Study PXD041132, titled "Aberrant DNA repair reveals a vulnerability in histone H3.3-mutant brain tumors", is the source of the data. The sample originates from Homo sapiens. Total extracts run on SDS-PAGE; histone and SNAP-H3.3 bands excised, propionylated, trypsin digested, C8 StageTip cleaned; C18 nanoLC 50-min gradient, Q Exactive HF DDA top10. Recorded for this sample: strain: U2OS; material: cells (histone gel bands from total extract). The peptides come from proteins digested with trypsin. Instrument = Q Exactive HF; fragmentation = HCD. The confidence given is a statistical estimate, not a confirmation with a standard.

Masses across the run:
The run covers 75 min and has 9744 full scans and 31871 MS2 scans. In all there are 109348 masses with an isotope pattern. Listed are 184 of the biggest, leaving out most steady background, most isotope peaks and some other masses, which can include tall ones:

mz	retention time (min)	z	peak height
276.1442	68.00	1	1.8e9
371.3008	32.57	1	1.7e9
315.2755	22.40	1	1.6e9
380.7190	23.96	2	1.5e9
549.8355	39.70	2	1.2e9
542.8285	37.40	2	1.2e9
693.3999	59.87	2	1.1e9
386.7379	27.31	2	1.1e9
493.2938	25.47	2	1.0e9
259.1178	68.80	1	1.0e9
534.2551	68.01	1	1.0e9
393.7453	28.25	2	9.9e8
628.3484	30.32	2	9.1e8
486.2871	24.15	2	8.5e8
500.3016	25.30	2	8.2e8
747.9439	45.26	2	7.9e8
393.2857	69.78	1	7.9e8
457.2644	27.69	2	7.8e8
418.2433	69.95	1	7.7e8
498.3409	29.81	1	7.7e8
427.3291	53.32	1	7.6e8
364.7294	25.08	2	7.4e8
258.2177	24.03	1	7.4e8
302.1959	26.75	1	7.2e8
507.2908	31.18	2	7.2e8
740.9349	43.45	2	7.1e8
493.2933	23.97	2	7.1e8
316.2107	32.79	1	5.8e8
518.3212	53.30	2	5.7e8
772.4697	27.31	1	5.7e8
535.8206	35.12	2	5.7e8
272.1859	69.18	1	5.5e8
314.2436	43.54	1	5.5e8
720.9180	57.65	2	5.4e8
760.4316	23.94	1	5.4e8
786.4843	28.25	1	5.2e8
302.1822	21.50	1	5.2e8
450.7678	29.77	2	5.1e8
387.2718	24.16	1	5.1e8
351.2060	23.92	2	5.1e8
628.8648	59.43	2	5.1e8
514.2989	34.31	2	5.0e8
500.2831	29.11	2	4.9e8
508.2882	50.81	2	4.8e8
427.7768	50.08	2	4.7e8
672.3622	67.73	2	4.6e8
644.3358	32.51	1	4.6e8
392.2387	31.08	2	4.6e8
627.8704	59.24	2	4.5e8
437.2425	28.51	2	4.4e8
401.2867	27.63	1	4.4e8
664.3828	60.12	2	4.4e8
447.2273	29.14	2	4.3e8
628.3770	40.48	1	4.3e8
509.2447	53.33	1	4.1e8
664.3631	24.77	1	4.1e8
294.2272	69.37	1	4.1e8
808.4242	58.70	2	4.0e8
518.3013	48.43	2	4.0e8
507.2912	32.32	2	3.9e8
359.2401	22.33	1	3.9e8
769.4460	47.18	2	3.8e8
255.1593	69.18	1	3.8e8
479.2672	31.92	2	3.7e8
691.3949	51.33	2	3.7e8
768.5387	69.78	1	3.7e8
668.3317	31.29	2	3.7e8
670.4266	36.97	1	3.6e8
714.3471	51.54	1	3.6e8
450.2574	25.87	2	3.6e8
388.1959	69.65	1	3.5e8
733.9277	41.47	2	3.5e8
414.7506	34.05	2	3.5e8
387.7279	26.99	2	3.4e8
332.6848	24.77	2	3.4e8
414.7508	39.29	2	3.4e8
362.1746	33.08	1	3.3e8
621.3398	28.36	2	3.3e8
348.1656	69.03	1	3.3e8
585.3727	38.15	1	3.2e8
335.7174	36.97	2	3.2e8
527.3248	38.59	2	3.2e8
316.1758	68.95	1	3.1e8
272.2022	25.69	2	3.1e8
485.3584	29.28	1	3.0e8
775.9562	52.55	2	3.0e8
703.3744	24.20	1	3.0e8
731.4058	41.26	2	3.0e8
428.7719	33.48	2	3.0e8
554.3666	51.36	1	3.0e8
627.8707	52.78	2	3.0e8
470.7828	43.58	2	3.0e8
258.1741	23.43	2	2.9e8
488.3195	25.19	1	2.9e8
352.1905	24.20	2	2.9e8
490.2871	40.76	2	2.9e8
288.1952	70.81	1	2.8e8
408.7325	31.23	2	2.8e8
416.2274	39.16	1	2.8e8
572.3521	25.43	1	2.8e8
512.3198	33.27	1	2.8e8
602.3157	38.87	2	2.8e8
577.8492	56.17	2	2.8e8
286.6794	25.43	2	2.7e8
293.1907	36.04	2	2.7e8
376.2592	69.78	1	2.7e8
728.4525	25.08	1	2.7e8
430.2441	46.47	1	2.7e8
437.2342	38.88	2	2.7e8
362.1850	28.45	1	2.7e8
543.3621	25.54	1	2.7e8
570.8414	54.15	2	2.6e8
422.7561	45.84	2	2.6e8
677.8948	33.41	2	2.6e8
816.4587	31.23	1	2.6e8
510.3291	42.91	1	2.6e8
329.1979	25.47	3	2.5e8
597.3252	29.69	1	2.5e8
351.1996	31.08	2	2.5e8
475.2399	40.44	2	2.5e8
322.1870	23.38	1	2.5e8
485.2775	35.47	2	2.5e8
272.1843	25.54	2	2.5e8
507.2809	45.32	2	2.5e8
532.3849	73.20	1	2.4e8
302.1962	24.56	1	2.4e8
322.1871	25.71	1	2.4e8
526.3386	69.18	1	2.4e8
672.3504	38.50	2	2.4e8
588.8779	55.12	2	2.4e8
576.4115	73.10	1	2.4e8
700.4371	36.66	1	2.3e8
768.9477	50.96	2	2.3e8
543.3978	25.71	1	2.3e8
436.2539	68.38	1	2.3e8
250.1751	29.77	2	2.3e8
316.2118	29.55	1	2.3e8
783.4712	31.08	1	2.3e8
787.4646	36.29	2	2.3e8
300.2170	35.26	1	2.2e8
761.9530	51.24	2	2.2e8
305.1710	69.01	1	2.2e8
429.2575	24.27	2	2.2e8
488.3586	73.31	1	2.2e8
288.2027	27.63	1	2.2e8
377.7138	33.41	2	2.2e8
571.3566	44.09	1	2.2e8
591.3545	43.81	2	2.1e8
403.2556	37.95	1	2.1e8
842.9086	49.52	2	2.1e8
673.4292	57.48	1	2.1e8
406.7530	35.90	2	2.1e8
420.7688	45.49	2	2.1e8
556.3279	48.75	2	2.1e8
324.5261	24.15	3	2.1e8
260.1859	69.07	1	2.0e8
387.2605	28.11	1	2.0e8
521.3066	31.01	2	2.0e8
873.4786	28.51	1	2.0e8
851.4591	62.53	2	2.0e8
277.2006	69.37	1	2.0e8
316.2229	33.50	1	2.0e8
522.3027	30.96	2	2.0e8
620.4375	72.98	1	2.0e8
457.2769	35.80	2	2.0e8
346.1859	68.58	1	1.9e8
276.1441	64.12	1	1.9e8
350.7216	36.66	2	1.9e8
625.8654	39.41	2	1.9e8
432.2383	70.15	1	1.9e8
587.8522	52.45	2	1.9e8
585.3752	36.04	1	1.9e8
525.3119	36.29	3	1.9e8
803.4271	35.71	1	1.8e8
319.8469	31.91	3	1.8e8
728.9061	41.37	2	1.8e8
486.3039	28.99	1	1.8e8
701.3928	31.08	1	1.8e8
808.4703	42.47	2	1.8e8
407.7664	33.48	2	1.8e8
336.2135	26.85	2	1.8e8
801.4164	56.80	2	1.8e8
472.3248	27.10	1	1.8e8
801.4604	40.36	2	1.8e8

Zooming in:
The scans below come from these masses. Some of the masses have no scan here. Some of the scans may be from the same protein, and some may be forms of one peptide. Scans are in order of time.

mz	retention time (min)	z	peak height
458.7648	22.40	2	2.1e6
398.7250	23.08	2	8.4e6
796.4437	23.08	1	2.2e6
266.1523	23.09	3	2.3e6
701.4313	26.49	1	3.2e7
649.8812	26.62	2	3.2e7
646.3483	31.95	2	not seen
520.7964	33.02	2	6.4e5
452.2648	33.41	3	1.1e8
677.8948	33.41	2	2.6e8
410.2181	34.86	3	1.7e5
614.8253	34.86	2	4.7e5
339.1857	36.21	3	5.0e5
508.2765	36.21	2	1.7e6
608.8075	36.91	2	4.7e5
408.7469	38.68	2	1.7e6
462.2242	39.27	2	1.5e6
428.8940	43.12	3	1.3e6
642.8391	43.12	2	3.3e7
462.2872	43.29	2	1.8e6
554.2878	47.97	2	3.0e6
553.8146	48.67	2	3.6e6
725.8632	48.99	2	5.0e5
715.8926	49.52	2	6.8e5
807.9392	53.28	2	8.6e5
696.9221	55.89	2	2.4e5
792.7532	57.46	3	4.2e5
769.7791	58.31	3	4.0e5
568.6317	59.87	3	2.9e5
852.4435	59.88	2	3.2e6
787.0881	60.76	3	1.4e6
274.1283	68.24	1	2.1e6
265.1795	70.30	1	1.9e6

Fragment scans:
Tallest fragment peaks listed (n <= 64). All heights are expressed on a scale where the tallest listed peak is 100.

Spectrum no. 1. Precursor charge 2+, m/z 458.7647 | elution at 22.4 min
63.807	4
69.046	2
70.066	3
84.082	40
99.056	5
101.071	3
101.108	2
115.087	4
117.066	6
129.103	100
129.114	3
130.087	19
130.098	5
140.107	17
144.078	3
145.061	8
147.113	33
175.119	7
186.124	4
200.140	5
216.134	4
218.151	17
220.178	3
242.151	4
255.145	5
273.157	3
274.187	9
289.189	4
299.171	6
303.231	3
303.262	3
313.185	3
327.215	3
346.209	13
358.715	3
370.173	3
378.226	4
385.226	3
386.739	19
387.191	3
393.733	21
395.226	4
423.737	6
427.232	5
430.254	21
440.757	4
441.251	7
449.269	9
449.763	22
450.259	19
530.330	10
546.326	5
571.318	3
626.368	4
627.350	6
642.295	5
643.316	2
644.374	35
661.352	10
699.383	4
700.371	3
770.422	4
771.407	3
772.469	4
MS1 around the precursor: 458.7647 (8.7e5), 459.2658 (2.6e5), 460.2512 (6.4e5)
Fragment assignments:
| m/z | ion |
|---|---|
| 147.113 | y1 +K |
| 218.151 | y2 +A |
| 289.189 | y3 +A |
| 346.209 | y4 +G |
| 530.330 | y5 +K[Propionyl] |
| 644.374 | y6 +N |
| 772.469 | y7 +K |
| 386.739 | y7++ |
| 430.254 | y8++ +S |
| 145.061 | b2 +GS |
| 273.157 | b3 +K |
| 571.318 | b5 +NK[Propionyl] |
| 699.383 | b7 +GA |
| 770.422 | b8 +A |
| 129.103 | y1-H2O |
| 130.087 | y1-NH3 |
| 200.140 | y2-H2O |
| 627.350 | y6-NH3 |
| 378.226 | y7-NH3++ |
| 255.145 | b3-H2O |
| 370.173 | b4-NH3 |
| 117.066 | a2 |
| 449.763 | precursor-H2O++ |
| 216.134 | internal-SK |
| 242.151 | internal-K[Propionyl]G |
| 299.171 | internal-NK[Propionyl] |
| 313.185 | internal-K[Propionyl]GA |
| 427.232 | internal-NK[Propionyl]GA |
| 84.082 | imm K-NH3 |
| 101.108 | imm K |
Ranked matches:
* GSKNK[Propionyl]GAAK: 90%

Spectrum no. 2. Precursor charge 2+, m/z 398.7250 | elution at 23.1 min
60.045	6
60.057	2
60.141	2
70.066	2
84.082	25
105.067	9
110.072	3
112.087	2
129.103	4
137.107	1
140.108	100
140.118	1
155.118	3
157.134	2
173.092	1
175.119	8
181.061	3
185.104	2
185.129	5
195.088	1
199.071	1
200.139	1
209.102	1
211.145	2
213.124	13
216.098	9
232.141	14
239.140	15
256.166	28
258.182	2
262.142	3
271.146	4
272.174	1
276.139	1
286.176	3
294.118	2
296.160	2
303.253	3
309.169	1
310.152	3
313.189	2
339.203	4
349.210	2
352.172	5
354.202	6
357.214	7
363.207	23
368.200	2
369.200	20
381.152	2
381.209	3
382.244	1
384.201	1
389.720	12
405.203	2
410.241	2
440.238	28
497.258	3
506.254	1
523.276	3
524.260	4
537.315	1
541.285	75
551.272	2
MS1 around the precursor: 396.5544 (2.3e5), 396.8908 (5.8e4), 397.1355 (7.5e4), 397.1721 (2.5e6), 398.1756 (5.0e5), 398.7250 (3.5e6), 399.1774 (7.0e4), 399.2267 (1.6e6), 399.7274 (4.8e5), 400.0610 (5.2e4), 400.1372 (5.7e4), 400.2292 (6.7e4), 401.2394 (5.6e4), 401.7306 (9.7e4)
Fragment assignments:
| m/z | ion |
|---|---|
| 175.119 | y1 +R |
| 232.141 | y2 +G |
| 369.200 | y3 +H |
| 440.238 | y4 +A |
| 541.285 | y5 +T |
| 271.146 | y5++ |
| 363.207 | y6++ +K[Propionyl] |
| 256.166 | b2 +AK[Propionyl] |
| 357.214 | b3 +T |
| 352.172 | y3-NH3 |
| 523.276 | y5-H2O |
| 524.260 | y5-NH3 |
| 262.142 | y5-H2O++ |
| 354.202 | y6-H2O++ |
| 239.140 | b2-NH3 |
| 339.203 | b3-H2O |
| 410.241 | b4-H2O |
| 389.720 | precursor-H2O++ |
| 173.092 | internal-TA |
| 195.088 | internal-HG |
| 209.102 | internal-AH |
| 258.182 | internal-K[Propionyl]T-CO |
| 286.176 | internal-K[Propionyl]T |
| 310.152 | internal-TAH |
| 110.072 | imm H |
| 112.087 | imm R-NH3 |
Ranked matches:
* AK[Propionyl]TAHGR: 90%

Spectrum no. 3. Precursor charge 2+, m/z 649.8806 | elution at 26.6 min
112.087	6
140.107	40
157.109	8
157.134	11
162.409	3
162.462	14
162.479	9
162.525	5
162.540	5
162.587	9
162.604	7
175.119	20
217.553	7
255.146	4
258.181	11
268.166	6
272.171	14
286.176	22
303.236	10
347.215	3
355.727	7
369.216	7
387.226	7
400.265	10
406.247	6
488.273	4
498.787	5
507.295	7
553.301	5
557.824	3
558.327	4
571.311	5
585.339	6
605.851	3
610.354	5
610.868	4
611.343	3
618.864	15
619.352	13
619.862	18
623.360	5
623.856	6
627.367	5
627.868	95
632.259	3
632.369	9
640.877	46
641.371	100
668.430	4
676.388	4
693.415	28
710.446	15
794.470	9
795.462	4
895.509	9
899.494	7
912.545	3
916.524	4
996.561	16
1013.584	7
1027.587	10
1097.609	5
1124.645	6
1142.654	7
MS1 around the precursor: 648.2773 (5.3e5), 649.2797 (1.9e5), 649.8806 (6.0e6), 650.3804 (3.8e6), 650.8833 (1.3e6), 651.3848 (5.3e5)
Fragment assignments:
| m/z | ion |
|---|---|
| 175.119 | y1 +R |
| 272.171 | y2 +P |
| 400.265 | y3 +K |
| 710.446 | y6 +PGR |
| 355.727 | y6++ |
| 406.247 | y7++ +T |
| 912.545 | y8 +T |
| 1013.584 | y9 +T |
| 507.295 | y9++ |
| 557.824 | y10++ +T |
| 286.176 | b2 +K[Propionyl]T |
| 387.226 | b3 +T |
| 488.273 | b4 +T |
| 899.494 | b8 |
| 1027.587 | b9 +K |
| 1124.645 | b10 +P |
| 157.109 | y1-H2O |
| 255.146 | y2-NH3 |
| 693.415 | y6-NH3 |
| 347.215 | y6-NH3++ |
| 794.470 | y7-NH3 |
| 895.509 | y8-NH3 |
| 996.561 | y9-NH3 |
| 498.787 | y9-NH3++ |
| 1097.609 | y10-NH3 |
| 268.166 | b2-H2O |
| 369.216 | b3-H2O |
| 571.311 | b5-H2O |
| 157.134 | a1 |
| 258.181 | a2 |
| 640.877 | precursor-H2O++ |
| 641.371 | precursor-NH3++ |
| 112.087 | imm R-NH3 |
| 558.327 | y10++ 13C |
Ranked matches:
* K[Propionyl]TTTTPGRKPR: 65%
* [Propionyl]-KTTTTPGRKPR: 25%
These differ only in where the modification sits.

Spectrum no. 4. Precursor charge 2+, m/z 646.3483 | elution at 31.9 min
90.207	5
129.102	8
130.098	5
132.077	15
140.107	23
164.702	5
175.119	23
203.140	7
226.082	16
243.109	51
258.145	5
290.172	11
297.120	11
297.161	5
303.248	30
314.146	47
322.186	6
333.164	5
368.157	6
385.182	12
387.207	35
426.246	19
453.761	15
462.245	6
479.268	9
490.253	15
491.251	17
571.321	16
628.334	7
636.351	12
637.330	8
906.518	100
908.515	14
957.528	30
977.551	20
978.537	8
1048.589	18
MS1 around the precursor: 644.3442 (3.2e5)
Fragment assignments:
| m/z | ion |
|---|---|
| 175.119 | y1 +R |
| 426.246 | y4 +PPG |
| 906.518 | y8 |
| 453.761 | y8++ |
| 977.551 | y9 +A |
| 1048.589 | y10 +A |
| 243.109 | b2 +NQ |
| 314.146 | b3 +A |
| 385.182 | b4 +A |
| 226.082 | b2-NH3 |
| 297.120 | b3-NH3 |
| 368.157 | b4-NH3 |
| 637.330 | precursor-NH3++ |
Ranked matches:
* NQAAPAQK[Propionyl]PPGR with an M+1 precursor: 40%

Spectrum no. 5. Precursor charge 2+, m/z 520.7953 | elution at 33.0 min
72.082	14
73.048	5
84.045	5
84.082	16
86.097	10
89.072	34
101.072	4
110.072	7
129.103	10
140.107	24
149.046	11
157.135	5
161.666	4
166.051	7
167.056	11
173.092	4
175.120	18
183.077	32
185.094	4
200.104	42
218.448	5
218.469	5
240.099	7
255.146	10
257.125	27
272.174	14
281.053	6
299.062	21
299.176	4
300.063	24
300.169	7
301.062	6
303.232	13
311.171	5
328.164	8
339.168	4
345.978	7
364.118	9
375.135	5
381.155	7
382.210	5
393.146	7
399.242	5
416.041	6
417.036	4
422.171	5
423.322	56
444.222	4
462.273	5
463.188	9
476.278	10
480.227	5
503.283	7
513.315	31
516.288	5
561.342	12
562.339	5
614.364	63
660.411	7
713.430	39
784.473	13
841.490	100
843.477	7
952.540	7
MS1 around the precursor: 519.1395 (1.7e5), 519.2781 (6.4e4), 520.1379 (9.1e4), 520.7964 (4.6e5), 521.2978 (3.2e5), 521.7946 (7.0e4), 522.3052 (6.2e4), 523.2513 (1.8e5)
Fragment assignments:
| m/z | ion |
|---|---|
| 175.120 | y1 +R |
| 272.174 | y2 +P |
| 513.315 | y4 +GK[Propionyl] |
| 614.364 | y5 +T |
| 713.430 | y6 +V |
| 784.473 | y7 +A |
| 841.490 | y8 +G |
| 200.104 | b2 +AQ |
| 257.125 | b3 +G |
| 328.164 | b4 +A |
| 255.146 | y2-NH3 |
| 299.176 | y5-NH3++ |
| 476.278 | y9-H2O++ |
| 183.077 | b2-NH3 |
| 240.099 | b3-NH3 |
| 300.169 | a4 |
| 72.082 | imm V |
| 84.045 | imm Q-NH3 |
| 101.072 | imm Q |
Ranked matches:
* AQGAVTGK[Propionyl]PR: 90%

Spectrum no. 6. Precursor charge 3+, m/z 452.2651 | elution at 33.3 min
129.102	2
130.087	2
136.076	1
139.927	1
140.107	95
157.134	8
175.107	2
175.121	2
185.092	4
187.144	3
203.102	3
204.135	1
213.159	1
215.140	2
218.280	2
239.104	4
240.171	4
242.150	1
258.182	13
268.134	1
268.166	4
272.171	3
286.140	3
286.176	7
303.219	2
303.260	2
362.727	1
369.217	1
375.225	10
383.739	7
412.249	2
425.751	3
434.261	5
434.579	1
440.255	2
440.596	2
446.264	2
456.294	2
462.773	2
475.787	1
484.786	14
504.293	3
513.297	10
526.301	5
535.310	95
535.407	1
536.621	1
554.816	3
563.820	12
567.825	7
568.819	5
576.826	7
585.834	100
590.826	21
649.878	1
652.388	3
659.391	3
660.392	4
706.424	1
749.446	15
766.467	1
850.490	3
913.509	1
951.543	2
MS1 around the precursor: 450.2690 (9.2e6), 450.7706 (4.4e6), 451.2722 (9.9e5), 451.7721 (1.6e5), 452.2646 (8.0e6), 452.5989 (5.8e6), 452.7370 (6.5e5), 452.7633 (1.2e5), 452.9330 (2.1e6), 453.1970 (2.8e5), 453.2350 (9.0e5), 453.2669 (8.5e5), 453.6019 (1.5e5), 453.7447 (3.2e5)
Fragment assignments:
| m/z | ion |
|---|---|
| 175.121 | y1 +R |
| 272.171 | y2 +P |
| 456.294 | y3 +K[Propionyl] |
| 766.467 | y6 +PGR |
| 383.739 | y6++ |
| 434.261 | y7++ +T |
| 484.786 | y8++ +T |
| 535.310 | y9++ +T |
| 585.834 | y10++ +T |
| 286.176 | b2 +K[Propionyl]T |
| 652.388 | y5-NH3 |
| 749.446 | y6-NH3 |
| 375.225 | y6-NH3++ |
| 850.490 | y7-NH3 |
| 425.751 | y7-NH3++ |
| 951.543 | y8-NH3 |
| 526.301 | y9-H2O++ |
| 576.826 | y10-H2O++ |
| 268.166 | b2-H2O |
| 369.217 | b3-H2O |
| 157.134 | a1 |
| 258.182 | a2 |
| 446.264 | precursor-H2O+++ |
| 175.107 | internal-TT-CO |
| 185.092 | internal-TT-H2O |
| 203.102 | internal-TT |
Ranked matches:
* K[Propionyl]TTTTPGRK[Propionyl]PR: 85%

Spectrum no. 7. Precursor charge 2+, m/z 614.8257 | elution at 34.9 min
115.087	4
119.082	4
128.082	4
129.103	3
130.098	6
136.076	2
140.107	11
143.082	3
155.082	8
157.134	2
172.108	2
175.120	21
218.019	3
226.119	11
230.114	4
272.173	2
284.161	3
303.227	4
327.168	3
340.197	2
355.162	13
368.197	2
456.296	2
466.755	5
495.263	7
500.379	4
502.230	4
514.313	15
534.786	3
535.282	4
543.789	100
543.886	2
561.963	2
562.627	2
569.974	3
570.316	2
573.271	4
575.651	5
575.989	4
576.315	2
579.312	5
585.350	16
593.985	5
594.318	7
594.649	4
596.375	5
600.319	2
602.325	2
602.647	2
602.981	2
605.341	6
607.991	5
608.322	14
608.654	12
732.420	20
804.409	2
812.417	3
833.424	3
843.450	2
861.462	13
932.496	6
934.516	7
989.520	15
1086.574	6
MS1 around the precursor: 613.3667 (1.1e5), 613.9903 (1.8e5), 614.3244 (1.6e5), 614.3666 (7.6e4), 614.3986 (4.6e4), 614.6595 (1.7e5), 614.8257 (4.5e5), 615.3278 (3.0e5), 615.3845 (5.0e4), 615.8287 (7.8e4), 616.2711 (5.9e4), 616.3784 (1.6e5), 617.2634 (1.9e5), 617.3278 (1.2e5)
Fragment assignments:
| m/z | ion |
|---|---|
| 175.120 | y1 +R |
| 514.313 | y4 +PNK |
| 585.350 | y5 +A |
| 732.420 | y6 +F |
| 861.462 | y7 +E |
| 932.496 | y8 +A |
| 466.755 | y8++ |
| 989.520 | y9 +G |
| 495.263 | y9++ |
| 1086.574 | y10 +P |
| 543.789 | y10++ |
| 579.312 | y11++ +A |
| 143.082 | b2 +AA |
| 368.197 | b5 +PGA |
| 843.450 | y7-H2O |
| 534.786 | y10-H2O++ |
| 535.282 | y10-NH3++ |
| 115.087 | a2 |
| 340.197 | a5 |
| 155.082 | internal-PG |
| 226.119 | internal-APG |
| 355.162 | internal-PGAE |
| 502.230 | internal-PGAEF |
| 573.271 | internal-PGAEFA |
Ranked matches:
* AAPGAEFAPNKR: 99%

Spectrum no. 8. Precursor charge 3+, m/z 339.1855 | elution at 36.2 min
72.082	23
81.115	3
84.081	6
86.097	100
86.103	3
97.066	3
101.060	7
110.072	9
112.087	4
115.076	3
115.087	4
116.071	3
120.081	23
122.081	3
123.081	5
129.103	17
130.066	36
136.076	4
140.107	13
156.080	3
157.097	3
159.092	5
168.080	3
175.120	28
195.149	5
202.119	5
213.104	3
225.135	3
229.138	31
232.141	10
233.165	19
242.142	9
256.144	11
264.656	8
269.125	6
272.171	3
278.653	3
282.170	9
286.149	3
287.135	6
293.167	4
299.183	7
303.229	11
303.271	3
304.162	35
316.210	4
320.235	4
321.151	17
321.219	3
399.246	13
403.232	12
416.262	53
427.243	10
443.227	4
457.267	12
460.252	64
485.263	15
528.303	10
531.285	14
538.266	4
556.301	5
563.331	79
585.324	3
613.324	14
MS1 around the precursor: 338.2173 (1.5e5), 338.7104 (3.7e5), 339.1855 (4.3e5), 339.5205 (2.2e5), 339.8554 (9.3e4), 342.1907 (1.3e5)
Fragment assignments:
| m/z | ion |
|---|---|
| 175.120 | y1 +R |
| 304.162 | y2 +E |
| 403.232 | y3 +V |
| 202.119 | y3++ |
| 460.252 | y4 +G |
| 531.285 | y5 +A |
| 299.183 | b3 +AR[Methyl]G |
| 485.263 | b4 +W |
| 556.301 | b5 +A |
| 278.653 | b5++ |
| 613.324 | b6 +G |
| 286.149 | y2-H2O |
| 287.135 | y2-NH3 |
| 443.227 | y4-NH3 |
| 225.135 | b2-NH3 |
| 457.267 | a4 |
| 528.303 | a5 |
| 585.324 | a6 |
| 72.082 | imm V |
| 112.087 | imm R-NH3 |
| 159.092 | imm W |
Ranked matches:
* AR[Methyl]GWAGVER: 85%

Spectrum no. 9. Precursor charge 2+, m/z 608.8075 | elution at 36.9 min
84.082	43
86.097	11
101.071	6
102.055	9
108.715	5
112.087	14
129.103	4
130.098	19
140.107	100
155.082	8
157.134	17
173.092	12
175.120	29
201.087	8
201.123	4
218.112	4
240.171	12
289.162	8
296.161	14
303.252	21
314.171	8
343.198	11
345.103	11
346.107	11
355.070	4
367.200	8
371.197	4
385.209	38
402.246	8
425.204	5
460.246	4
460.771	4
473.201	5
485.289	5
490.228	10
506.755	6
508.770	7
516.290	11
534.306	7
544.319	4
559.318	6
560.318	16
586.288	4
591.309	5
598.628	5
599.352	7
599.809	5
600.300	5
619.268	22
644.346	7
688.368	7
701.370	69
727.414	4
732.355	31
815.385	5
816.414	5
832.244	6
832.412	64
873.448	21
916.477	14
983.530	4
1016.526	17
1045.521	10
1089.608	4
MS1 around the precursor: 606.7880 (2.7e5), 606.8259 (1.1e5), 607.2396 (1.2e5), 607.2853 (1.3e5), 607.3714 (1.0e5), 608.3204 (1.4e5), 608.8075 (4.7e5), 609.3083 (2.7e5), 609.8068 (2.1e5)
Fragment assignments:
| m/z | ion |
|---|---|
| 175.120 | y1 +R |
| 289.162 | y2 +N |
| 402.246 | y3 +L |
| 516.290 | y4 +N |
| 644.346 | y5 +Q |
| 701.370 | y6 +G |
| 832.412 | y7 +M |
| 1016.526 | y8 +K[Propionyl] |
| 508.770 | y8++ |
| 201.087 | b2 +AE |
| 385.209 | b3 +K[Propionyl] |
| 367.200 | b3-H2O |
| 173.092 | a2 |
| 599.809 | precursor-H2O++ |
| 600.300 | precursor-NH3++ |
| 86.097 | imm L/I |
| 101.071 | imm Q |
| 102.055 | imm E |
| 112.087 | imm R-NH3 |
Ranked matches:
* AEK[Propionyl]MGQNLNR: 90%

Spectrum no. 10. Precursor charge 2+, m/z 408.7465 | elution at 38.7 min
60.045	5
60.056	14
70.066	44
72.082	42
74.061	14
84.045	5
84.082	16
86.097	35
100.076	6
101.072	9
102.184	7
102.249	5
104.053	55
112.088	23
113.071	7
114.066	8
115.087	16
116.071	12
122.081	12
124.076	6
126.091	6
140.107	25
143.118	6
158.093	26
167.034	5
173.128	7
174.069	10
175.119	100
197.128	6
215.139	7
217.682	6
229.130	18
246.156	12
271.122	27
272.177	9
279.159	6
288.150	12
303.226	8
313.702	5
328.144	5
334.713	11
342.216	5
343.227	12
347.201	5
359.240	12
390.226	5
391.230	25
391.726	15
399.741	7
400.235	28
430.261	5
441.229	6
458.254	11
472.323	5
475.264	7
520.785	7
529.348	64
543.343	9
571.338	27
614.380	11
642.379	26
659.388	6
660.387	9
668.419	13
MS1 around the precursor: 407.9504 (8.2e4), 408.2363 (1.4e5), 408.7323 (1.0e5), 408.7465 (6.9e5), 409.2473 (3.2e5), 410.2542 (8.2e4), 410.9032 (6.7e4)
Fragment assignments:
| m/z | ion |
|---|---|
| 175.119 | y1 +R |
| 246.156 | y2 +A |
| 359.240 | y3 +L |
| 472.323 | y4 +L |
| 529.348 | y5 +G |
| 343.227 | y6++ +R |
| 288.150 | b2 +MR |
| 458.254 | b4 +GL |
| 571.338 | b5 +L |
| 642.379 | b6 +A |
| 158.093 | y1-NH3 |
| 229.130 | y2-NH3 |
| 342.216 | y3-NH3 |
| 668.419 | y6-NH3 |
| 334.713 | y6-NH3++ |
| 271.122 | b2-NH3 |
| 328.144 | b3-NH3 |
| 441.229 | b4-NH3 |
| 430.261 | a4 |
| 543.343 | a5 |
| 614.380 | a6 |
| 399.741 | precursor-H2O++ |
| 400.235 | precursor-NH3++ |
| 86.097 | imm L/I |
| 104.053 | imm M |
| 112.088 | imm R-NH3 |
Ranked matches:
* MRGLLAR: 99%

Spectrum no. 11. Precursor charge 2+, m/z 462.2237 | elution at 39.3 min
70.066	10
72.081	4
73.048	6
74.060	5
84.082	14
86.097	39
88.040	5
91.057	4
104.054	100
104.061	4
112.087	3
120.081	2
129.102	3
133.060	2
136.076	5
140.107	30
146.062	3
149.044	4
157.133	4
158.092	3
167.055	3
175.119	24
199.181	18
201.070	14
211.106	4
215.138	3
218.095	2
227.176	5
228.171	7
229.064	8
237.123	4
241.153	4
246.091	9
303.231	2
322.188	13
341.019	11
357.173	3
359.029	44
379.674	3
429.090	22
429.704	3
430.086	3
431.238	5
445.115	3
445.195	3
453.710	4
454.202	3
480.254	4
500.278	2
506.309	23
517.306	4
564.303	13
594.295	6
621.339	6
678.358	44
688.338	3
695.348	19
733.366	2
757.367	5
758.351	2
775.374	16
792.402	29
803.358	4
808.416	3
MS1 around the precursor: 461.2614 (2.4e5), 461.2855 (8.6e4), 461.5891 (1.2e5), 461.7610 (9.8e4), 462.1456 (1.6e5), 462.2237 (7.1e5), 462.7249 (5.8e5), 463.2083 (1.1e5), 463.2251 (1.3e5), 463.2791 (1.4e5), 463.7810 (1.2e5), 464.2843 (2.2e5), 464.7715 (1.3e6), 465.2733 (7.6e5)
Fragment assignments:
| m/z | ion |
|---|---|
| 175.119 | y1 +R |
| 322.188 | y2 +F |
| 506.309 | y3 +K[Propionyl] |
| 621.339 | y4 +D |
| 678.358 | y5 +G |
| 792.402 | y6 +N |
| 246.091 | b2 +MN |
| 158.092 | y1-NH3 |
| 775.374 | y6-NH3 |
| 229.064 | b2-NH3 |
| 218.095 | a2 |
| 453.710 | precursor-NH3++ |
| 88.040 | imm D |
| 104.054 | imm M |
| 112.087 | imm R-NH3 |
| 120.081 | imm F |
Ranked matches:
* MNGDK[Propionyl]FR: 90%

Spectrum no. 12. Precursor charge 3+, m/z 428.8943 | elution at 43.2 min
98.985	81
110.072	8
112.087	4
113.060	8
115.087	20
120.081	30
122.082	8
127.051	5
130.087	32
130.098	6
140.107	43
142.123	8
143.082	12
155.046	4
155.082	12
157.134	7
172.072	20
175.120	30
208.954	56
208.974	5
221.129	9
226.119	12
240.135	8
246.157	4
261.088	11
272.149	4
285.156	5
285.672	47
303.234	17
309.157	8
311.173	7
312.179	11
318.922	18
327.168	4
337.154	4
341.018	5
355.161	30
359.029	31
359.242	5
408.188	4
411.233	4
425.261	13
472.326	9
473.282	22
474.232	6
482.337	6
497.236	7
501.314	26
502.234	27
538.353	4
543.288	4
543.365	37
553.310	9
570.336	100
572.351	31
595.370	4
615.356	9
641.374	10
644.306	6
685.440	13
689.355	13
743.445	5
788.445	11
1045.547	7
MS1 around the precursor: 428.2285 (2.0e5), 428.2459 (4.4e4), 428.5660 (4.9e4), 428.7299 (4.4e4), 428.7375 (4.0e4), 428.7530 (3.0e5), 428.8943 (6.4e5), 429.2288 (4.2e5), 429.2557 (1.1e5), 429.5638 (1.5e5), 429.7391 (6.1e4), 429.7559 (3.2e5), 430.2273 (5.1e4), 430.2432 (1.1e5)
Relative to scan 7, this peptide measures about 56.02 Da heavier. The peaks in common include that scan's b2 and y1. Shifted by that mass: scan 7's y4 to 570.336, y5 to 641.374, y6 to 788.445, y9 to 1045.547.
Fragment assignments:
| m/z | ion |
|---|---|
| 175.120 | y1 +R |
| 359.242 | y2 +K[Propionyl] |
| 473.282 | y3 +N |
| 570.336 | y4 +P |
| 285.672 | y4++ |
| 641.374 | y5 +A |
| 788.445 | y6 +F |
| 1045.547 | y9 +GAE |
| 143.082 | b2 +AA |
| 240.135 | b3 +P |
| 497.236 | b6 +GAE |
| 644.306 | b7 +F |
| 553.310 | y4-NH3 |
| 115.087 | a2 |
| 226.119 | internal-APG |
| 355.161 | internal-PGAE |
| 502.234 | internal-PGAEF |
| 112.087 | imm R-NH3 |
| 120.081 | imm F |
Ranked matches:
* AAPGAEFAPNK[Propionyl]R: 90%

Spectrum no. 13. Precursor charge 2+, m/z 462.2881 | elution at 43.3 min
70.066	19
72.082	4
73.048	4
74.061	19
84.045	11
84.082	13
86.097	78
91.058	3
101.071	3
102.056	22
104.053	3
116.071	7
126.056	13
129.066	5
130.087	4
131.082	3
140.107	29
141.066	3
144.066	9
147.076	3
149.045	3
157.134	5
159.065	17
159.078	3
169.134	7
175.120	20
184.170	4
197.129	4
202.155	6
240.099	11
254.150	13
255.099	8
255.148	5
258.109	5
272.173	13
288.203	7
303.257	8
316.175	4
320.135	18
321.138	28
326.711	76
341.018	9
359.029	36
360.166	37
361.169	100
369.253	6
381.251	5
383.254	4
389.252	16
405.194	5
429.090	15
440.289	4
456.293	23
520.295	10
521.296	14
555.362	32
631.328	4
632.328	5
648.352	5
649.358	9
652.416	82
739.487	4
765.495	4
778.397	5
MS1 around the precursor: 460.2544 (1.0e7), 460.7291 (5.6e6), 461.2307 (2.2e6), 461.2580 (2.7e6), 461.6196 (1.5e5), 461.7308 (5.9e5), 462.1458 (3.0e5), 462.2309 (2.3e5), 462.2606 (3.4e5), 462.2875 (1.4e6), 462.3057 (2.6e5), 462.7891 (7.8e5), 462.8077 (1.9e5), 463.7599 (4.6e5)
Fragment assignments:
| m/z | ion |
|---|---|
| 175.120 | y1 +R |
| 272.173 | y2 +P |
| 456.293 | y3 +K[Propionyl] |
| 555.362 | y4 +V |
| 765.495 | y6 +LP |
| 383.254 | y6++ |
| 159.078 | b2 +AS |
| 652.416 | b6 |
| 326.711 | b6++ |
| 255.148 | y2-NH3 |
| 141.066 | b2-H2O |
| 254.150 | b3-H2O |
| 131.082 | a2 |
| 381.251 | internal-PVK[Propionyl] |
| 70.066 | imm P |
| 72.082 | imm V |
| 86.097 | imm L/I |
Ranked matches:
* ASLPVK[Propionyl]PR: 90%

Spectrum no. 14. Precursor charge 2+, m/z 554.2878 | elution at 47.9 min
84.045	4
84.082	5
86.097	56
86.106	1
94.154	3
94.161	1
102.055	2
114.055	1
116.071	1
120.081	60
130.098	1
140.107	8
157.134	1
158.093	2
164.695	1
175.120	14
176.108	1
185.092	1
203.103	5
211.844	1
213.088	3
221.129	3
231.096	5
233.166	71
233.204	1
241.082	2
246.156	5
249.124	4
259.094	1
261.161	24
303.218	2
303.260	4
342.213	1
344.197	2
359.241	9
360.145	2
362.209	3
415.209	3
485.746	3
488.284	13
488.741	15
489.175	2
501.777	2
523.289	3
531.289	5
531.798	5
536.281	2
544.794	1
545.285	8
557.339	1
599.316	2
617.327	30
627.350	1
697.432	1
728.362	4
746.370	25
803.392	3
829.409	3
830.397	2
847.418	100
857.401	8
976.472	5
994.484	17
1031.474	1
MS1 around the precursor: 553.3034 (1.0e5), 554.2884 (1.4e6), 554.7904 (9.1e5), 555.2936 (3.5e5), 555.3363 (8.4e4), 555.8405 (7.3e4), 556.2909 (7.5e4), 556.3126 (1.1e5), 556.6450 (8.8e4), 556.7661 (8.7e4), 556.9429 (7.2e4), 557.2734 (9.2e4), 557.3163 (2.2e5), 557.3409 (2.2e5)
Fragment assignments:
| m/z | ion |
|---|---|
| 175.120 | y1 +R |
| 246.156 | y2 +A |
| 359.241 | y3 +L |
| 488.284 | y4 +E |
| 617.327 | y5 +E |
| 746.370 | y6 +E |
| 847.418 | y7 +T |
| 994.484 | y8 +F |
| 261.161 | b2 +LF |
| 362.209 | b3 +T |
| 158.093 | y1-NH3 |
| 342.213 | y3-NH3 |
| 599.316 | y5-H2O |
| 728.362 | y6-H2O |
| 829.409 | y7-H2O |
| 830.397 | y7-NH3 |
| 415.209 | y7-H2O++ |
| 976.472 | y8-H2O |
| 488.741 | y8-H2O++ |
| 344.197 | b3-H2O |
| 233.166 | a2 |
| 545.285 | precursor-H2O++ |
| 221.129 | internal-FT-CO |
| 241.082 | internal-EE-H2O |
| 249.124 | internal-FT |
| 259.094 | internal-EE |
| 84.045 | imm E-H2O |
| 86.097 | imm L/I |
| 102.055 | imm E |
| 120.081 | imm F |
Ranked matches:
* LFTEEELAR: 99%

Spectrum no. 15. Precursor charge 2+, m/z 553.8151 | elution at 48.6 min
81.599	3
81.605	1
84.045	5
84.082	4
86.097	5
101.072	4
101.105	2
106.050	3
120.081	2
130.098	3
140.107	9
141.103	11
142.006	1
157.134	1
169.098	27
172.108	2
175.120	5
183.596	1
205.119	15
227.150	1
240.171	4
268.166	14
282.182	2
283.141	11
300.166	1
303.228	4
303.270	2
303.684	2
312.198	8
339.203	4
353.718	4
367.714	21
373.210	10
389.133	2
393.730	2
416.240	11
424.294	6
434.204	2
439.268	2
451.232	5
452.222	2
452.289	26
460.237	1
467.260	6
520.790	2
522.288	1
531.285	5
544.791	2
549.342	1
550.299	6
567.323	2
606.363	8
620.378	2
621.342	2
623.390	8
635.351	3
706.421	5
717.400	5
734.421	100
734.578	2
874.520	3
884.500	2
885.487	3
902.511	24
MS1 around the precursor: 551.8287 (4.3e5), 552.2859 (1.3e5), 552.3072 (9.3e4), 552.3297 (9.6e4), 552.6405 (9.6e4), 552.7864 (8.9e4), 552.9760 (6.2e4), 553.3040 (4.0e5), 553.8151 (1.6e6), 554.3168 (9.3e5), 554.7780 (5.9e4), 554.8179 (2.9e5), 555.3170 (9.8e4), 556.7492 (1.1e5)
Fragment assignments:
| m/z | ion |
|---|---|
| 106.050 | y1 +S |
| 205.119 | y2 +V |
| 373.210 | y4 +PA |
| 282.182 | b2 +[Propionyl]-KP |
| 339.203 | b3 +G |
| 452.289 | b4 +L |
| 549.342 | b5 +P |
| 606.363 | b6 +G |
| 303.684 | b6++ |
| 734.421 | b7 +Q |
| 367.714 | b7++ |
| 416.240 | b8++ +P |
| 902.511 | b9 +A |
| 717.400 | b7-NH3 |
| 884.500 | b9-H2O |
| 885.487 | b9-NH3 |
| 157.134 | a1 |
| 424.294 | a4 |
| 874.520 | a9 |
| 141.103 | internal-PA-CO |
| 169.098 | internal-PA |
| 268.166 | internal-PGL |
| 283.141 | internal-PGQ |
| 451.232 | internal-PGQPA |
| 550.299 | internal-PGLPGQ |
| 84.045 | imm Q-NH3 |
| 84.082 | imm K-NH3 |
| 86.097 | imm L/I |
| 101.072 | imm Q |
Ranked matches:
* [Propionyl]-KPGLPGQPAVS: 70%
* K[Propionyl]PGLPGQPAVS: 15%
These differ only in where the modification sits.

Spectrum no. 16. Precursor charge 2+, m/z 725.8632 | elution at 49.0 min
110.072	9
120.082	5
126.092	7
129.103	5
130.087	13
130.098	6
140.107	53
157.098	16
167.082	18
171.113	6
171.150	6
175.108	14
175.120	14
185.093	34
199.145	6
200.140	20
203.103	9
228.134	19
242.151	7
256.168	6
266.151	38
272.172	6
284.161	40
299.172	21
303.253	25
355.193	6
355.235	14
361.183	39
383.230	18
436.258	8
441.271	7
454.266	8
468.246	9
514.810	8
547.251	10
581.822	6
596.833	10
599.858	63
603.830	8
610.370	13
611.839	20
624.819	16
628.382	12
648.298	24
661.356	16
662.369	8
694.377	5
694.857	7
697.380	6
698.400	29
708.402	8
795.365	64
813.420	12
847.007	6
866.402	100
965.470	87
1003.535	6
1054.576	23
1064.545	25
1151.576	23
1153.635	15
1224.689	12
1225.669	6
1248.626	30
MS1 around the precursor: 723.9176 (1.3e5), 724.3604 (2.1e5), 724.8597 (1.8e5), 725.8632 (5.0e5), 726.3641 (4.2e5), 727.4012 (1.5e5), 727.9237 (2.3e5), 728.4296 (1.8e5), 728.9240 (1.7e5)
Fragment assignments:
| m/z | ion |
|---|---|
| 175.120 | y1 +R |
| 361.183 | y3 +GE |
| 547.251 | y5 +AD |
| 648.298 | y6 +T |
| 795.365 | y7 +F |
| 866.402 | y8 +A |
| 965.470 | y9 +V |
| 1064.545 | y10 +V |
| 1151.576 | y11 +S |
| 1248.626 | y12 +P |
| 624.819 | y12++ |
| 203.103 | b2 +TT |
| 185.093 | b2-H2O |
| 468.246 | b5-H2O |
| 175.108 | a2 |
| 171.113 | internal-VA |
| 171.150 | internal-VV-CO |
| 199.145 | internal-VV |
| 266.151 | internal-PSV-H2O |
| 284.161 | internal-PSV |
| 383.230 | internal-PSVV |
| 454.266 | internal-PSVVA |
| 120.082 | imm F |
Ranked matches:
* TTPSVVAFTADGER: 99%

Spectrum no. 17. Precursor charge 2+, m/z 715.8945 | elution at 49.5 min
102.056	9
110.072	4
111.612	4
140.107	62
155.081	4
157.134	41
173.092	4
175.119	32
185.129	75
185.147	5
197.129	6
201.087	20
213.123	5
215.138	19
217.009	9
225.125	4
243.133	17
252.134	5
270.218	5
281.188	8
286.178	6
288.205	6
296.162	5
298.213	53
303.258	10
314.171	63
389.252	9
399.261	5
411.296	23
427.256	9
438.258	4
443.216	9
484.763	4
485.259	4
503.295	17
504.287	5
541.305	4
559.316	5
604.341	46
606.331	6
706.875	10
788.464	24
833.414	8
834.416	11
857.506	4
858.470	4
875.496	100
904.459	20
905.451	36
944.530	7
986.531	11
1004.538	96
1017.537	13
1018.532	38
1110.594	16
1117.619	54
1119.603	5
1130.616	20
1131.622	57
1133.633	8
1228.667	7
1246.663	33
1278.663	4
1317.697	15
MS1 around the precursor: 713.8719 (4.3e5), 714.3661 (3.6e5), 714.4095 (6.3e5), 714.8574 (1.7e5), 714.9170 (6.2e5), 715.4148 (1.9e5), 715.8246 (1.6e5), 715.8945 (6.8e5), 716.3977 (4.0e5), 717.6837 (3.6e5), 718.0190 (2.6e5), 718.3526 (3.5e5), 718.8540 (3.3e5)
Fragment assignments:
| m/z | ion |
|---|---|
| 175.119 | y1 +R |
| 288.205 | y2 +L |
| 389.252 | y3 +T |
| 503.295 | y4 +N |
| 604.341 | y5 +T |
| 788.464 | y6 +K[Propionyl] |
| 875.496 | y7 +S |
| 1004.538 | y8 +E |
| 1117.619 | y9 +L |
| 559.316 | y9++ |
| 1246.663 | y10 +E |
| 1317.697 | y11 +A |
| 185.129 | b2 +IA |
| 314.171 | b3 +E |
| 427.256 | b4 +L |
| 858.470 | y7-NH3 |
| 986.531 | y8-H2O |
| 296.162 | b3-H2O |
| 157.134 | a2 |
| 286.178 | a3 |
| 399.261 | a4 |
| 173.092 | internal-AE-CO |
| 197.129 | internal-TL-H2O |
| 201.087 | internal-AE |
| 215.138 | internal-TL |
| 225.125 | internal-EL-H2O |
| 243.133 | internal-EL |
| 443.216 | internal-AELE |
| 102.056 | imm E |
Ranked matches:
* IAELESK[Propionyl]TNTLR: 90%

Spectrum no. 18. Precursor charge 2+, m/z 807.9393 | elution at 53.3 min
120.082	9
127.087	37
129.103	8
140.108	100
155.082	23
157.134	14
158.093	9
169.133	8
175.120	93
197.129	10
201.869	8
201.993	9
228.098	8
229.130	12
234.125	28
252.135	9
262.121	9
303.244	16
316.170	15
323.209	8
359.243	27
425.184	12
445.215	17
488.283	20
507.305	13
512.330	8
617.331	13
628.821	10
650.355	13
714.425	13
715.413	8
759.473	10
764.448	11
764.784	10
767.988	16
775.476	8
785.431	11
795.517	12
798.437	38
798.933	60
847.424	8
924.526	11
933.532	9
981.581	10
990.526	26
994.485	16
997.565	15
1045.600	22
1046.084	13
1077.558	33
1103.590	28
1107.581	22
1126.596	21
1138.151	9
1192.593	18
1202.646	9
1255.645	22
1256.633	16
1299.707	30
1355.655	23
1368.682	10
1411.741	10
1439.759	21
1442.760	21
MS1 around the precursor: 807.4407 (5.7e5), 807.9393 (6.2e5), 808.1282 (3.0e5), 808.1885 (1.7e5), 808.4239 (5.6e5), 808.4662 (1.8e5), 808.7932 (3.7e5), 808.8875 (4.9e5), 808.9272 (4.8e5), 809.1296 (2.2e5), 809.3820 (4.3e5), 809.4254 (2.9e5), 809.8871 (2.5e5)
Fragment assignments:
| m/z | ion |
|---|---|
| 175.120 | y1 +R |
| 359.243 | y3 +LA |
| 488.283 | y4 +E |
| 617.331 | y5 +E |
| 847.424 | y7 +TE |
| 994.485 | y8 +F |
| 1107.581 | y9 +L |
| 155.082 | b2 +GP |
| 252.135 | b3 +P |
| 507.305 | b5 +VR |
| 997.565 | b9 |
| 1126.596 | b10 +E |
| 1255.645 | b11 +E |
| 1439.759 | b13 +LA |
| 158.093 | y1-NH3 |
| 229.130 | y2-NH3 |
| 1442.760 | y12-NH3 |
| 234.125 | b3-H2O |
| 127.087 | a2 |
| 798.437 | precursor-H2O++ |
| 798.933 | precursor-NH3++ |
| 169.133 | internal-PV-CO |
| 197.129 | internal-PV |
| 120.082 | imm F |
Ranked matches:
* GPPVRLFTEEELAR with an M+1 precursor: 99%

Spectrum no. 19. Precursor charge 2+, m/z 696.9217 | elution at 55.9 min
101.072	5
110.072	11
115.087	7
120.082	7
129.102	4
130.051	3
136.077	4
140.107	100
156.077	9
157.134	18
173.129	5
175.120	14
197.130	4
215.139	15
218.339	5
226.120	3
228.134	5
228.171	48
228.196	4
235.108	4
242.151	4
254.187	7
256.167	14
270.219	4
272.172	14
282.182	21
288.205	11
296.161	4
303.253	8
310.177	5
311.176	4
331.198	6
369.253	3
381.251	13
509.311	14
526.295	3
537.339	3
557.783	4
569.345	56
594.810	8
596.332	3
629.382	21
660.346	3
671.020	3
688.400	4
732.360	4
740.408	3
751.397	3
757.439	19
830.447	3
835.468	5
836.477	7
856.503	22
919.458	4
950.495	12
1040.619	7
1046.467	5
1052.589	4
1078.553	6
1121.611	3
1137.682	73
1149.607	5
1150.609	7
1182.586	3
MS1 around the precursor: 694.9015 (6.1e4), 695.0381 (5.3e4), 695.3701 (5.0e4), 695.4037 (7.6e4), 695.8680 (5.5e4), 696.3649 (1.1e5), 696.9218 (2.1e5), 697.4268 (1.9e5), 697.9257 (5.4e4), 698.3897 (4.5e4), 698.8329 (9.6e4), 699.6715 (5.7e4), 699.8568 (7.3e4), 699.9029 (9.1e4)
Fragment assignments:
| m/z | ion |
|---|---|
| 175.120 | y1 +R |
| 272.172 | y2 +P |
| 629.382 | y5 +PFL |
| 757.439 | y6 +Q |
| 856.503 | y7 +V |
| 1040.619 | y8 +K[Propionyl] |
| 1137.682 | y9 +P |
| 569.345 | y9++ |
| 256.167 | b2 +K[Propionyl]A |
| 537.339 | b4 +PK[Propionyl] |
| 740.408 | y6-NH3 |
| 157.134 | a1 |
| 228.171 | a2 |
| 226.120 | internal-QP |
| 228.134 | internal-VQ |
| 254.187 | internal-PK[Propionyl]-CO |
| 282.182 | internal-PK[Propionyl] |
| 381.251 | internal-PK[Propionyl]V |
| 509.311 | internal-PK[Propionyl]VQ |
| 101.072 | imm Q |
| 120.082 | imm F |
Ranked matches:
* K[Propionyl]APK[Propionyl]VQPFLPR: 90%

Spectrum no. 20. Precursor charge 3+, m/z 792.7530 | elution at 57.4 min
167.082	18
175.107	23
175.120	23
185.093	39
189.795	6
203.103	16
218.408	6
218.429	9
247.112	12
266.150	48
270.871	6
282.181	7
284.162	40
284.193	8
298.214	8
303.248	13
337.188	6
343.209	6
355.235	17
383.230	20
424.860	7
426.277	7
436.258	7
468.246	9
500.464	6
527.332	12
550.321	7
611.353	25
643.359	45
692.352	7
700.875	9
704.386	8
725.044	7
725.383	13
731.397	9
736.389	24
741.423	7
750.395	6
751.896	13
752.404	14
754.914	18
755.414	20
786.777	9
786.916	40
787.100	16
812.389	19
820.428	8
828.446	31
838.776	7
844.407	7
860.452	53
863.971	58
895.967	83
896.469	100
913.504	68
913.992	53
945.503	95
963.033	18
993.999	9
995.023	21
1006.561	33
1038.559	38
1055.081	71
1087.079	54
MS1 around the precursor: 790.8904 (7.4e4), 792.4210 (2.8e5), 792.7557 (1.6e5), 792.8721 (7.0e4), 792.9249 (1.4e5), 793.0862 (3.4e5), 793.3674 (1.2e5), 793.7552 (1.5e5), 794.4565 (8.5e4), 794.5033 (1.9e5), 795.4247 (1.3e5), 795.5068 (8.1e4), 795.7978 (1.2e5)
Fragment assignments:
| m/z | ion |
|---|---|
| 175.120 | y1 +R |
| 527.332 | y4 +PAK[Propionyl] |
| 731.397 | y6 +GM[Oxidation] |
| 550.321 | y9++ +RLV |
| 643.359 | y11++ +GE |
| 700.875 | y12++ +D |
| 736.389 | y13++ +A |
| 786.916 | y14++ +T |
| 860.452 | y15++ +F |
| 895.967 | y16++ +A |
| 945.503 | y17++ +V |
| 995.023 | y18++ +V |
| 1038.559 | y19++ +S |
| 1087.079 | y20++ +P |
| 203.103 | b2 +TT |
| 692.352 | y12-NH3++ |
| 754.914 | y14-CH4SO++ |
| 828.446 | y15-CH4SO++ |
| 863.971 | y16-CH4SO++ |
| 913.504 | y17-CH4SO++ |
| 963.033 | y18-CH4SO++ |
| 1006.561 | y19-CH4SO++ |
| 1055.081 | y20-CH4SO++ |
| 185.093 | b2-H2O |
| 468.246 | b5-H2O |
| 175.107 | a2 |
| 266.150 | internal-PSV-H2O |
| 284.162 | internal-PSV |
| 383.230 | internal-PSVV |
| 755.414 | y14-CH4SO++ 13C |
| 896.469 | y16++ 13C |
Ranked matches:
* TTPSVVAFTADGERLVGM[Oxidation]PAK[Propionyl]R with an M+1 precursor: 90%

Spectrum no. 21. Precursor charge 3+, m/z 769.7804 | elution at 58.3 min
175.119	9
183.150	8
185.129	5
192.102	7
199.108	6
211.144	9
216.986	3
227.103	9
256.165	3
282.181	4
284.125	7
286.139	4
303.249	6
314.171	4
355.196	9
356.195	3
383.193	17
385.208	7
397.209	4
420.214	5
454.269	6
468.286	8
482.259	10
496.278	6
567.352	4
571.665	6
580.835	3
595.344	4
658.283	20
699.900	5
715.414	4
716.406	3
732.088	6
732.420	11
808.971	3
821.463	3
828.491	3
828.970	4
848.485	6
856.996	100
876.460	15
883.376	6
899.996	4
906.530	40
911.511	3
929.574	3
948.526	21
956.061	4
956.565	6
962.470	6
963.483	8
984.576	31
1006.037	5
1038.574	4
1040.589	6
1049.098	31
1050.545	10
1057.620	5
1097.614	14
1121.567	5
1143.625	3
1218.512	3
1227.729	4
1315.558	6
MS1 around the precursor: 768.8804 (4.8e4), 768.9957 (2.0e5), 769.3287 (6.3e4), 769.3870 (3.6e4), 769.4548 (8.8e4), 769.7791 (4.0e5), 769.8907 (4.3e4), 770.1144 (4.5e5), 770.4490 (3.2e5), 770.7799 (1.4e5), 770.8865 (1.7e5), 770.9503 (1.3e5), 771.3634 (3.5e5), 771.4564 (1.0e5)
Fragment assignments:
| m/z | ion |
|---|---|
| 175.119 | y1 +R |
| 580.835 | y9++ |
| 716.406 | y11++ +SK[Propionyl] |
| 856.996 | y13++ +PK[Propionyl] |
| 906.530 | y14++ +V |
| 956.061 | y15++ +V |
| 984.576 | y16++ +G |
| 1049.098 | y17++ +E |
| 1097.614 | y18++ +P |
| 732.088 | y18+++ |
| 211.144 | b2 +LP |
| 397.209 | b4 +EG |
| 496.278 | b5 +V |
| 595.344 | b6 +V |
| 1143.625 | y9-NH3 |
| 848.485 | y13-NH3++ |
| 1040.589 | y17-NH3++ |
| 183.150 | a2 |
| 468.286 | a5 |
| 567.352 | a6 |
| 199.108 | internal-PE-CO |
| 227.103 | internal-PE |
| 256.165 | internal-GVV |
| 282.181 | internal-PK[Propionyl] |
| 284.125 | internal-PEG |
| 286.139 | internal-EGV |
| 356.195 | internal-QLN |
| 383.193 | internal-PEGV |
| 385.208 | internal-EGVV |
| 482.259 | internal-PEGVV |
| 732.420 | y18+++ 13C |
| 956.565 | y15++ 13C |
Ranked matches:
* LPEGVVPK[Propionyl]SK[Propionyl]PQLNRYLTR: 85%

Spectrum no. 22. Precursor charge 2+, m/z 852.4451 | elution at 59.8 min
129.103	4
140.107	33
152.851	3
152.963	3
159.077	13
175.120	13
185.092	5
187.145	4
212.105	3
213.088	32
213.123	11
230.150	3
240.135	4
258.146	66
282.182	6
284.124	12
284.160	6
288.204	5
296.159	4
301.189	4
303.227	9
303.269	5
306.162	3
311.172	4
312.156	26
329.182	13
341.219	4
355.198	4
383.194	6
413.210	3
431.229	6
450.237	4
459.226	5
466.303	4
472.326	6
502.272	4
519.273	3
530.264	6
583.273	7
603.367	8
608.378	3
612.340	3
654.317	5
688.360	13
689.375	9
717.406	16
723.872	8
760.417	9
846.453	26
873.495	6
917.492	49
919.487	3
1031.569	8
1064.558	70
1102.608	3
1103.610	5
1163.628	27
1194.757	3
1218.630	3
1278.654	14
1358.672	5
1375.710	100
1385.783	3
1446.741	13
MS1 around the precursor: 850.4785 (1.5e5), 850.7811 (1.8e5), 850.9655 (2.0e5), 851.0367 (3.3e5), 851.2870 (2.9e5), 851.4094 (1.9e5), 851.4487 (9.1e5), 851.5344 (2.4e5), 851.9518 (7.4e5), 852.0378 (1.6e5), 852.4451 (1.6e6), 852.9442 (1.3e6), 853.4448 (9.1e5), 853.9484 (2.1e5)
Fragment assignments:
| m/z | ion |
|---|---|
| 175.120 | y1 +R |
| 288.204 | y2 +L |
| 472.326 | y3 +K[Propionyl] |
| 603.367 | y4 +M |
| 717.406 | y5 +N |
| 846.453 | y6 +E |
| 917.492 | y7 +A |
| 1064.558 | y8 +F |
| 1163.628 | y9 +V |
| 1278.654 | y10 +D |
| 1375.710 | y11 +P |
| 688.360 | y11++ |
| 1446.741 | y12 +A |
| 723.872 | y12++ |
| 159.077 | b2 +TG |
| 258.146 | b3 +V |
| 329.182 | b4 +A |
| 1358.672 | y11-NH3 |
| 240.135 | b3-H2O |
| 311.172 | b4-H2O |
| 230.150 | a3 |
| 301.189 | a4 |
| 185.092 | internal-PD-CO |
| 213.088 | internal-PD |
| 284.124 | internal-APD |
| 312.156 | internal-PDV |
| 383.194 | internal-VAPD |
| 459.226 | internal-PDVF |
| 530.264 | internal-PDVFA |
Ranked matches:
* TGVAPDVFAENMK[Propionyl]LR: 90%

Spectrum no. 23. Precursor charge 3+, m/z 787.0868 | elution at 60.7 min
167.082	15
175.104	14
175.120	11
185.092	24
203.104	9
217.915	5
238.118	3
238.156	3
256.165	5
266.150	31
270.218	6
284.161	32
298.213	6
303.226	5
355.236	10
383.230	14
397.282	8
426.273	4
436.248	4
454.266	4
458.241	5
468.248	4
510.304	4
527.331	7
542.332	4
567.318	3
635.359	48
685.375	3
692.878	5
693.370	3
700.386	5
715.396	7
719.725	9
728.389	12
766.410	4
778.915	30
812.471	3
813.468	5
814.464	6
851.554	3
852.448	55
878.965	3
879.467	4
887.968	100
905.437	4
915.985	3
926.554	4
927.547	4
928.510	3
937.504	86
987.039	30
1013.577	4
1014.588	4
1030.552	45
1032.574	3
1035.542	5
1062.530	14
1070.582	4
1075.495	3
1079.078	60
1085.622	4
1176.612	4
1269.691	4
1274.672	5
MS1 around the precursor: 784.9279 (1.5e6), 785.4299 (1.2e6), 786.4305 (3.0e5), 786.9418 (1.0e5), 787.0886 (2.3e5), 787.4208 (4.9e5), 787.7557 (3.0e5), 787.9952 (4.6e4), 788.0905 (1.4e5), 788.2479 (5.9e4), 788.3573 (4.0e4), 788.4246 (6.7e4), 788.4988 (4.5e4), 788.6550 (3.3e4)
Compared with scan 16, the neutral mass is about 908.53 Da heavier. The peaks in common include scan 16's b2 and y1. Moved by the same mass, divided by the ion's charge: scan 16's y12++ to 1079.078 (y20++ here).
Fragment assignments:
| m/z | ion |
|---|---|
| 175.120 | y1 +R |
| 527.331 | y4 +PAK[Propionyl] |
| 715.396 | y6 +GM |
| 814.464 | y7 +V |
| 927.547 | y8 +L |
| 542.332 | y9++ +R |
| 635.359 | y11++ +GE |
| 692.878 | y12++ +D |
| 728.389 | y13++ +A |
| 778.915 | y14++ +T |
| 852.448 | y15++ +F |
| 887.968 | y16++ +A |
| 937.504 | y17++ +V |
| 987.039 | y18++ +V |
| 1030.552 | y19++ +S |
| 1079.078 | y20++ +P |
| 719.725 | y20+++ |
| 203.104 | b2 +TT |
| 510.304 | y4-NH3 |
| 878.965 | y16-H2O++ |
| 879.467 | y16-NH3++ |
| 928.510 | y17-H2O++ |
| 1070.582 | y20-NH3++ |
| 185.092 | b2-H2O |
| 468.248 | b5-H2O |
| 567.318 | b6-H2O |
| 175.104 | a2 |
| 256.165 | internal-AK[Propionyl] |
| 266.150 | internal-PSV-H2O |
| 284.161 | internal-PSV |
| 383.230 | internal-PSVV |
| 454.266 | internal-PSVVA |
Ranked matches:
* TTPSVVAFTADGERLVGMPAK[Propionyl]R: 80%

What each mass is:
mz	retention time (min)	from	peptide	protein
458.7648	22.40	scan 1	GSKNK[Propionyl]GAAK	HMGA1
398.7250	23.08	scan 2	AK[Propionyl]TAHGR	EBNA1BP2
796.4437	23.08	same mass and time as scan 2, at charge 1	AK[Propionyl]TAHGR	EBNA1BP2
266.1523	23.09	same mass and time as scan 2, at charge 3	AK[Propionyl]TAHGR	EBNA1BP2
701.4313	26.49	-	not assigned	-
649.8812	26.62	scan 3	K[Propionyl]TTTTPGRKPR (site uncertain)	HMGA1
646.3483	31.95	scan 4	NQAAPAQK[Propionyl]PPGR with an M+1 precursor (only a guess)	EZHIP, if the peptide is right
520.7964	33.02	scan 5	AQGAVTGK[Propionyl]PR	XRCC1
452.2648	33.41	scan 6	K[Propionyl]TTTTPGRK[Propionyl]PR	HMGA1
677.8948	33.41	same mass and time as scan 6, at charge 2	K[Propionyl]TTTTPGRK[Propionyl]PR	HMGA1
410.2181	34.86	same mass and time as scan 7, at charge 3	AAPGAEFAPNKR	NONO
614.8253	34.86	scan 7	AAPGAEFAPNKR	NONO
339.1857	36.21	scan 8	AR[Methyl]GWAGVER	C11orf68
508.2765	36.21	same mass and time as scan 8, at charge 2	AR[Methyl]GWAGVER	C11orf68
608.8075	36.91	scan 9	AEK[Propionyl]MGQNLNR	ILK
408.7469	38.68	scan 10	MRGLLAR	COX6C
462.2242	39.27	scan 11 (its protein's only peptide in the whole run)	MNGDK[Propionyl]FR	MAGT1 (or a close relative) (rests on one peptide)
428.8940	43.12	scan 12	AAPGAEFAPNK[Propionyl]R	NONO
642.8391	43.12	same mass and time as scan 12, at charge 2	AAPGAEFAPNK[Propionyl]R	NONO
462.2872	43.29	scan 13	ASLPVK[Propionyl]PR	RASSF7
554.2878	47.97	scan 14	LFTEEELAR	NENF
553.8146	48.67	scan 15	[Propionyl]-KPGLPGQPAVS (site uncertain)	SARS2
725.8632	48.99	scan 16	TTPSVVAFTADGER	HSPA9
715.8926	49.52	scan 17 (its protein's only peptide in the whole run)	IAELESK[Propionyl]TNTLR	CEP55 (rests on one peptide)
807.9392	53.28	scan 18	GPPVRLFTEEELAR with an M+1 precursor	NENF
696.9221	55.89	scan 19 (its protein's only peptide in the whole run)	K[Propionyl]APK[Propionyl]VQPFLPR	DDX51 (rests on one peptide)
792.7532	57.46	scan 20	TTPSVVAFTADGERLVGM[Oxidation]PAK[Propionyl]R with an M+1 precursor	HSPA9
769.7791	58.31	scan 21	LPEGVVPK[Propionyl]SK[Propionyl]PQLNRYLTR	MRPS18A
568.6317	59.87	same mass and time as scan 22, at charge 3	TGVAPDVFAENMK[Propionyl]LR	HMGCS1
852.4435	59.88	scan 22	TGVAPDVFAENMK[Propionyl]LR	HMGCS1
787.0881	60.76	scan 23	TTPSVVAFTADGERLVGMPAK[Propionyl]R (uncertain)	HSPA9, if the peptide is right
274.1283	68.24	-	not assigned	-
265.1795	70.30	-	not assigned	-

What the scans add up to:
- Scans 1, 3 and 6: 2 peptides of High mobility group protein HMG-I/HMG-Y (HMGA1, P17096). These scans cover residues 63-71 and 74-84 of its 107 residues.
- Scans 14 and 18: 2 peptides of Neudesin (NENF, Q9UMX5). These scans cover residues 41-54 of its 172 residues.
- Scans 16 and 20: 2 peptides of Stress-70 protein, mitochondrial (HSPA9, P38646). These scans cover residues 86-107 of its 679 residues. Scan 23 may belong here too.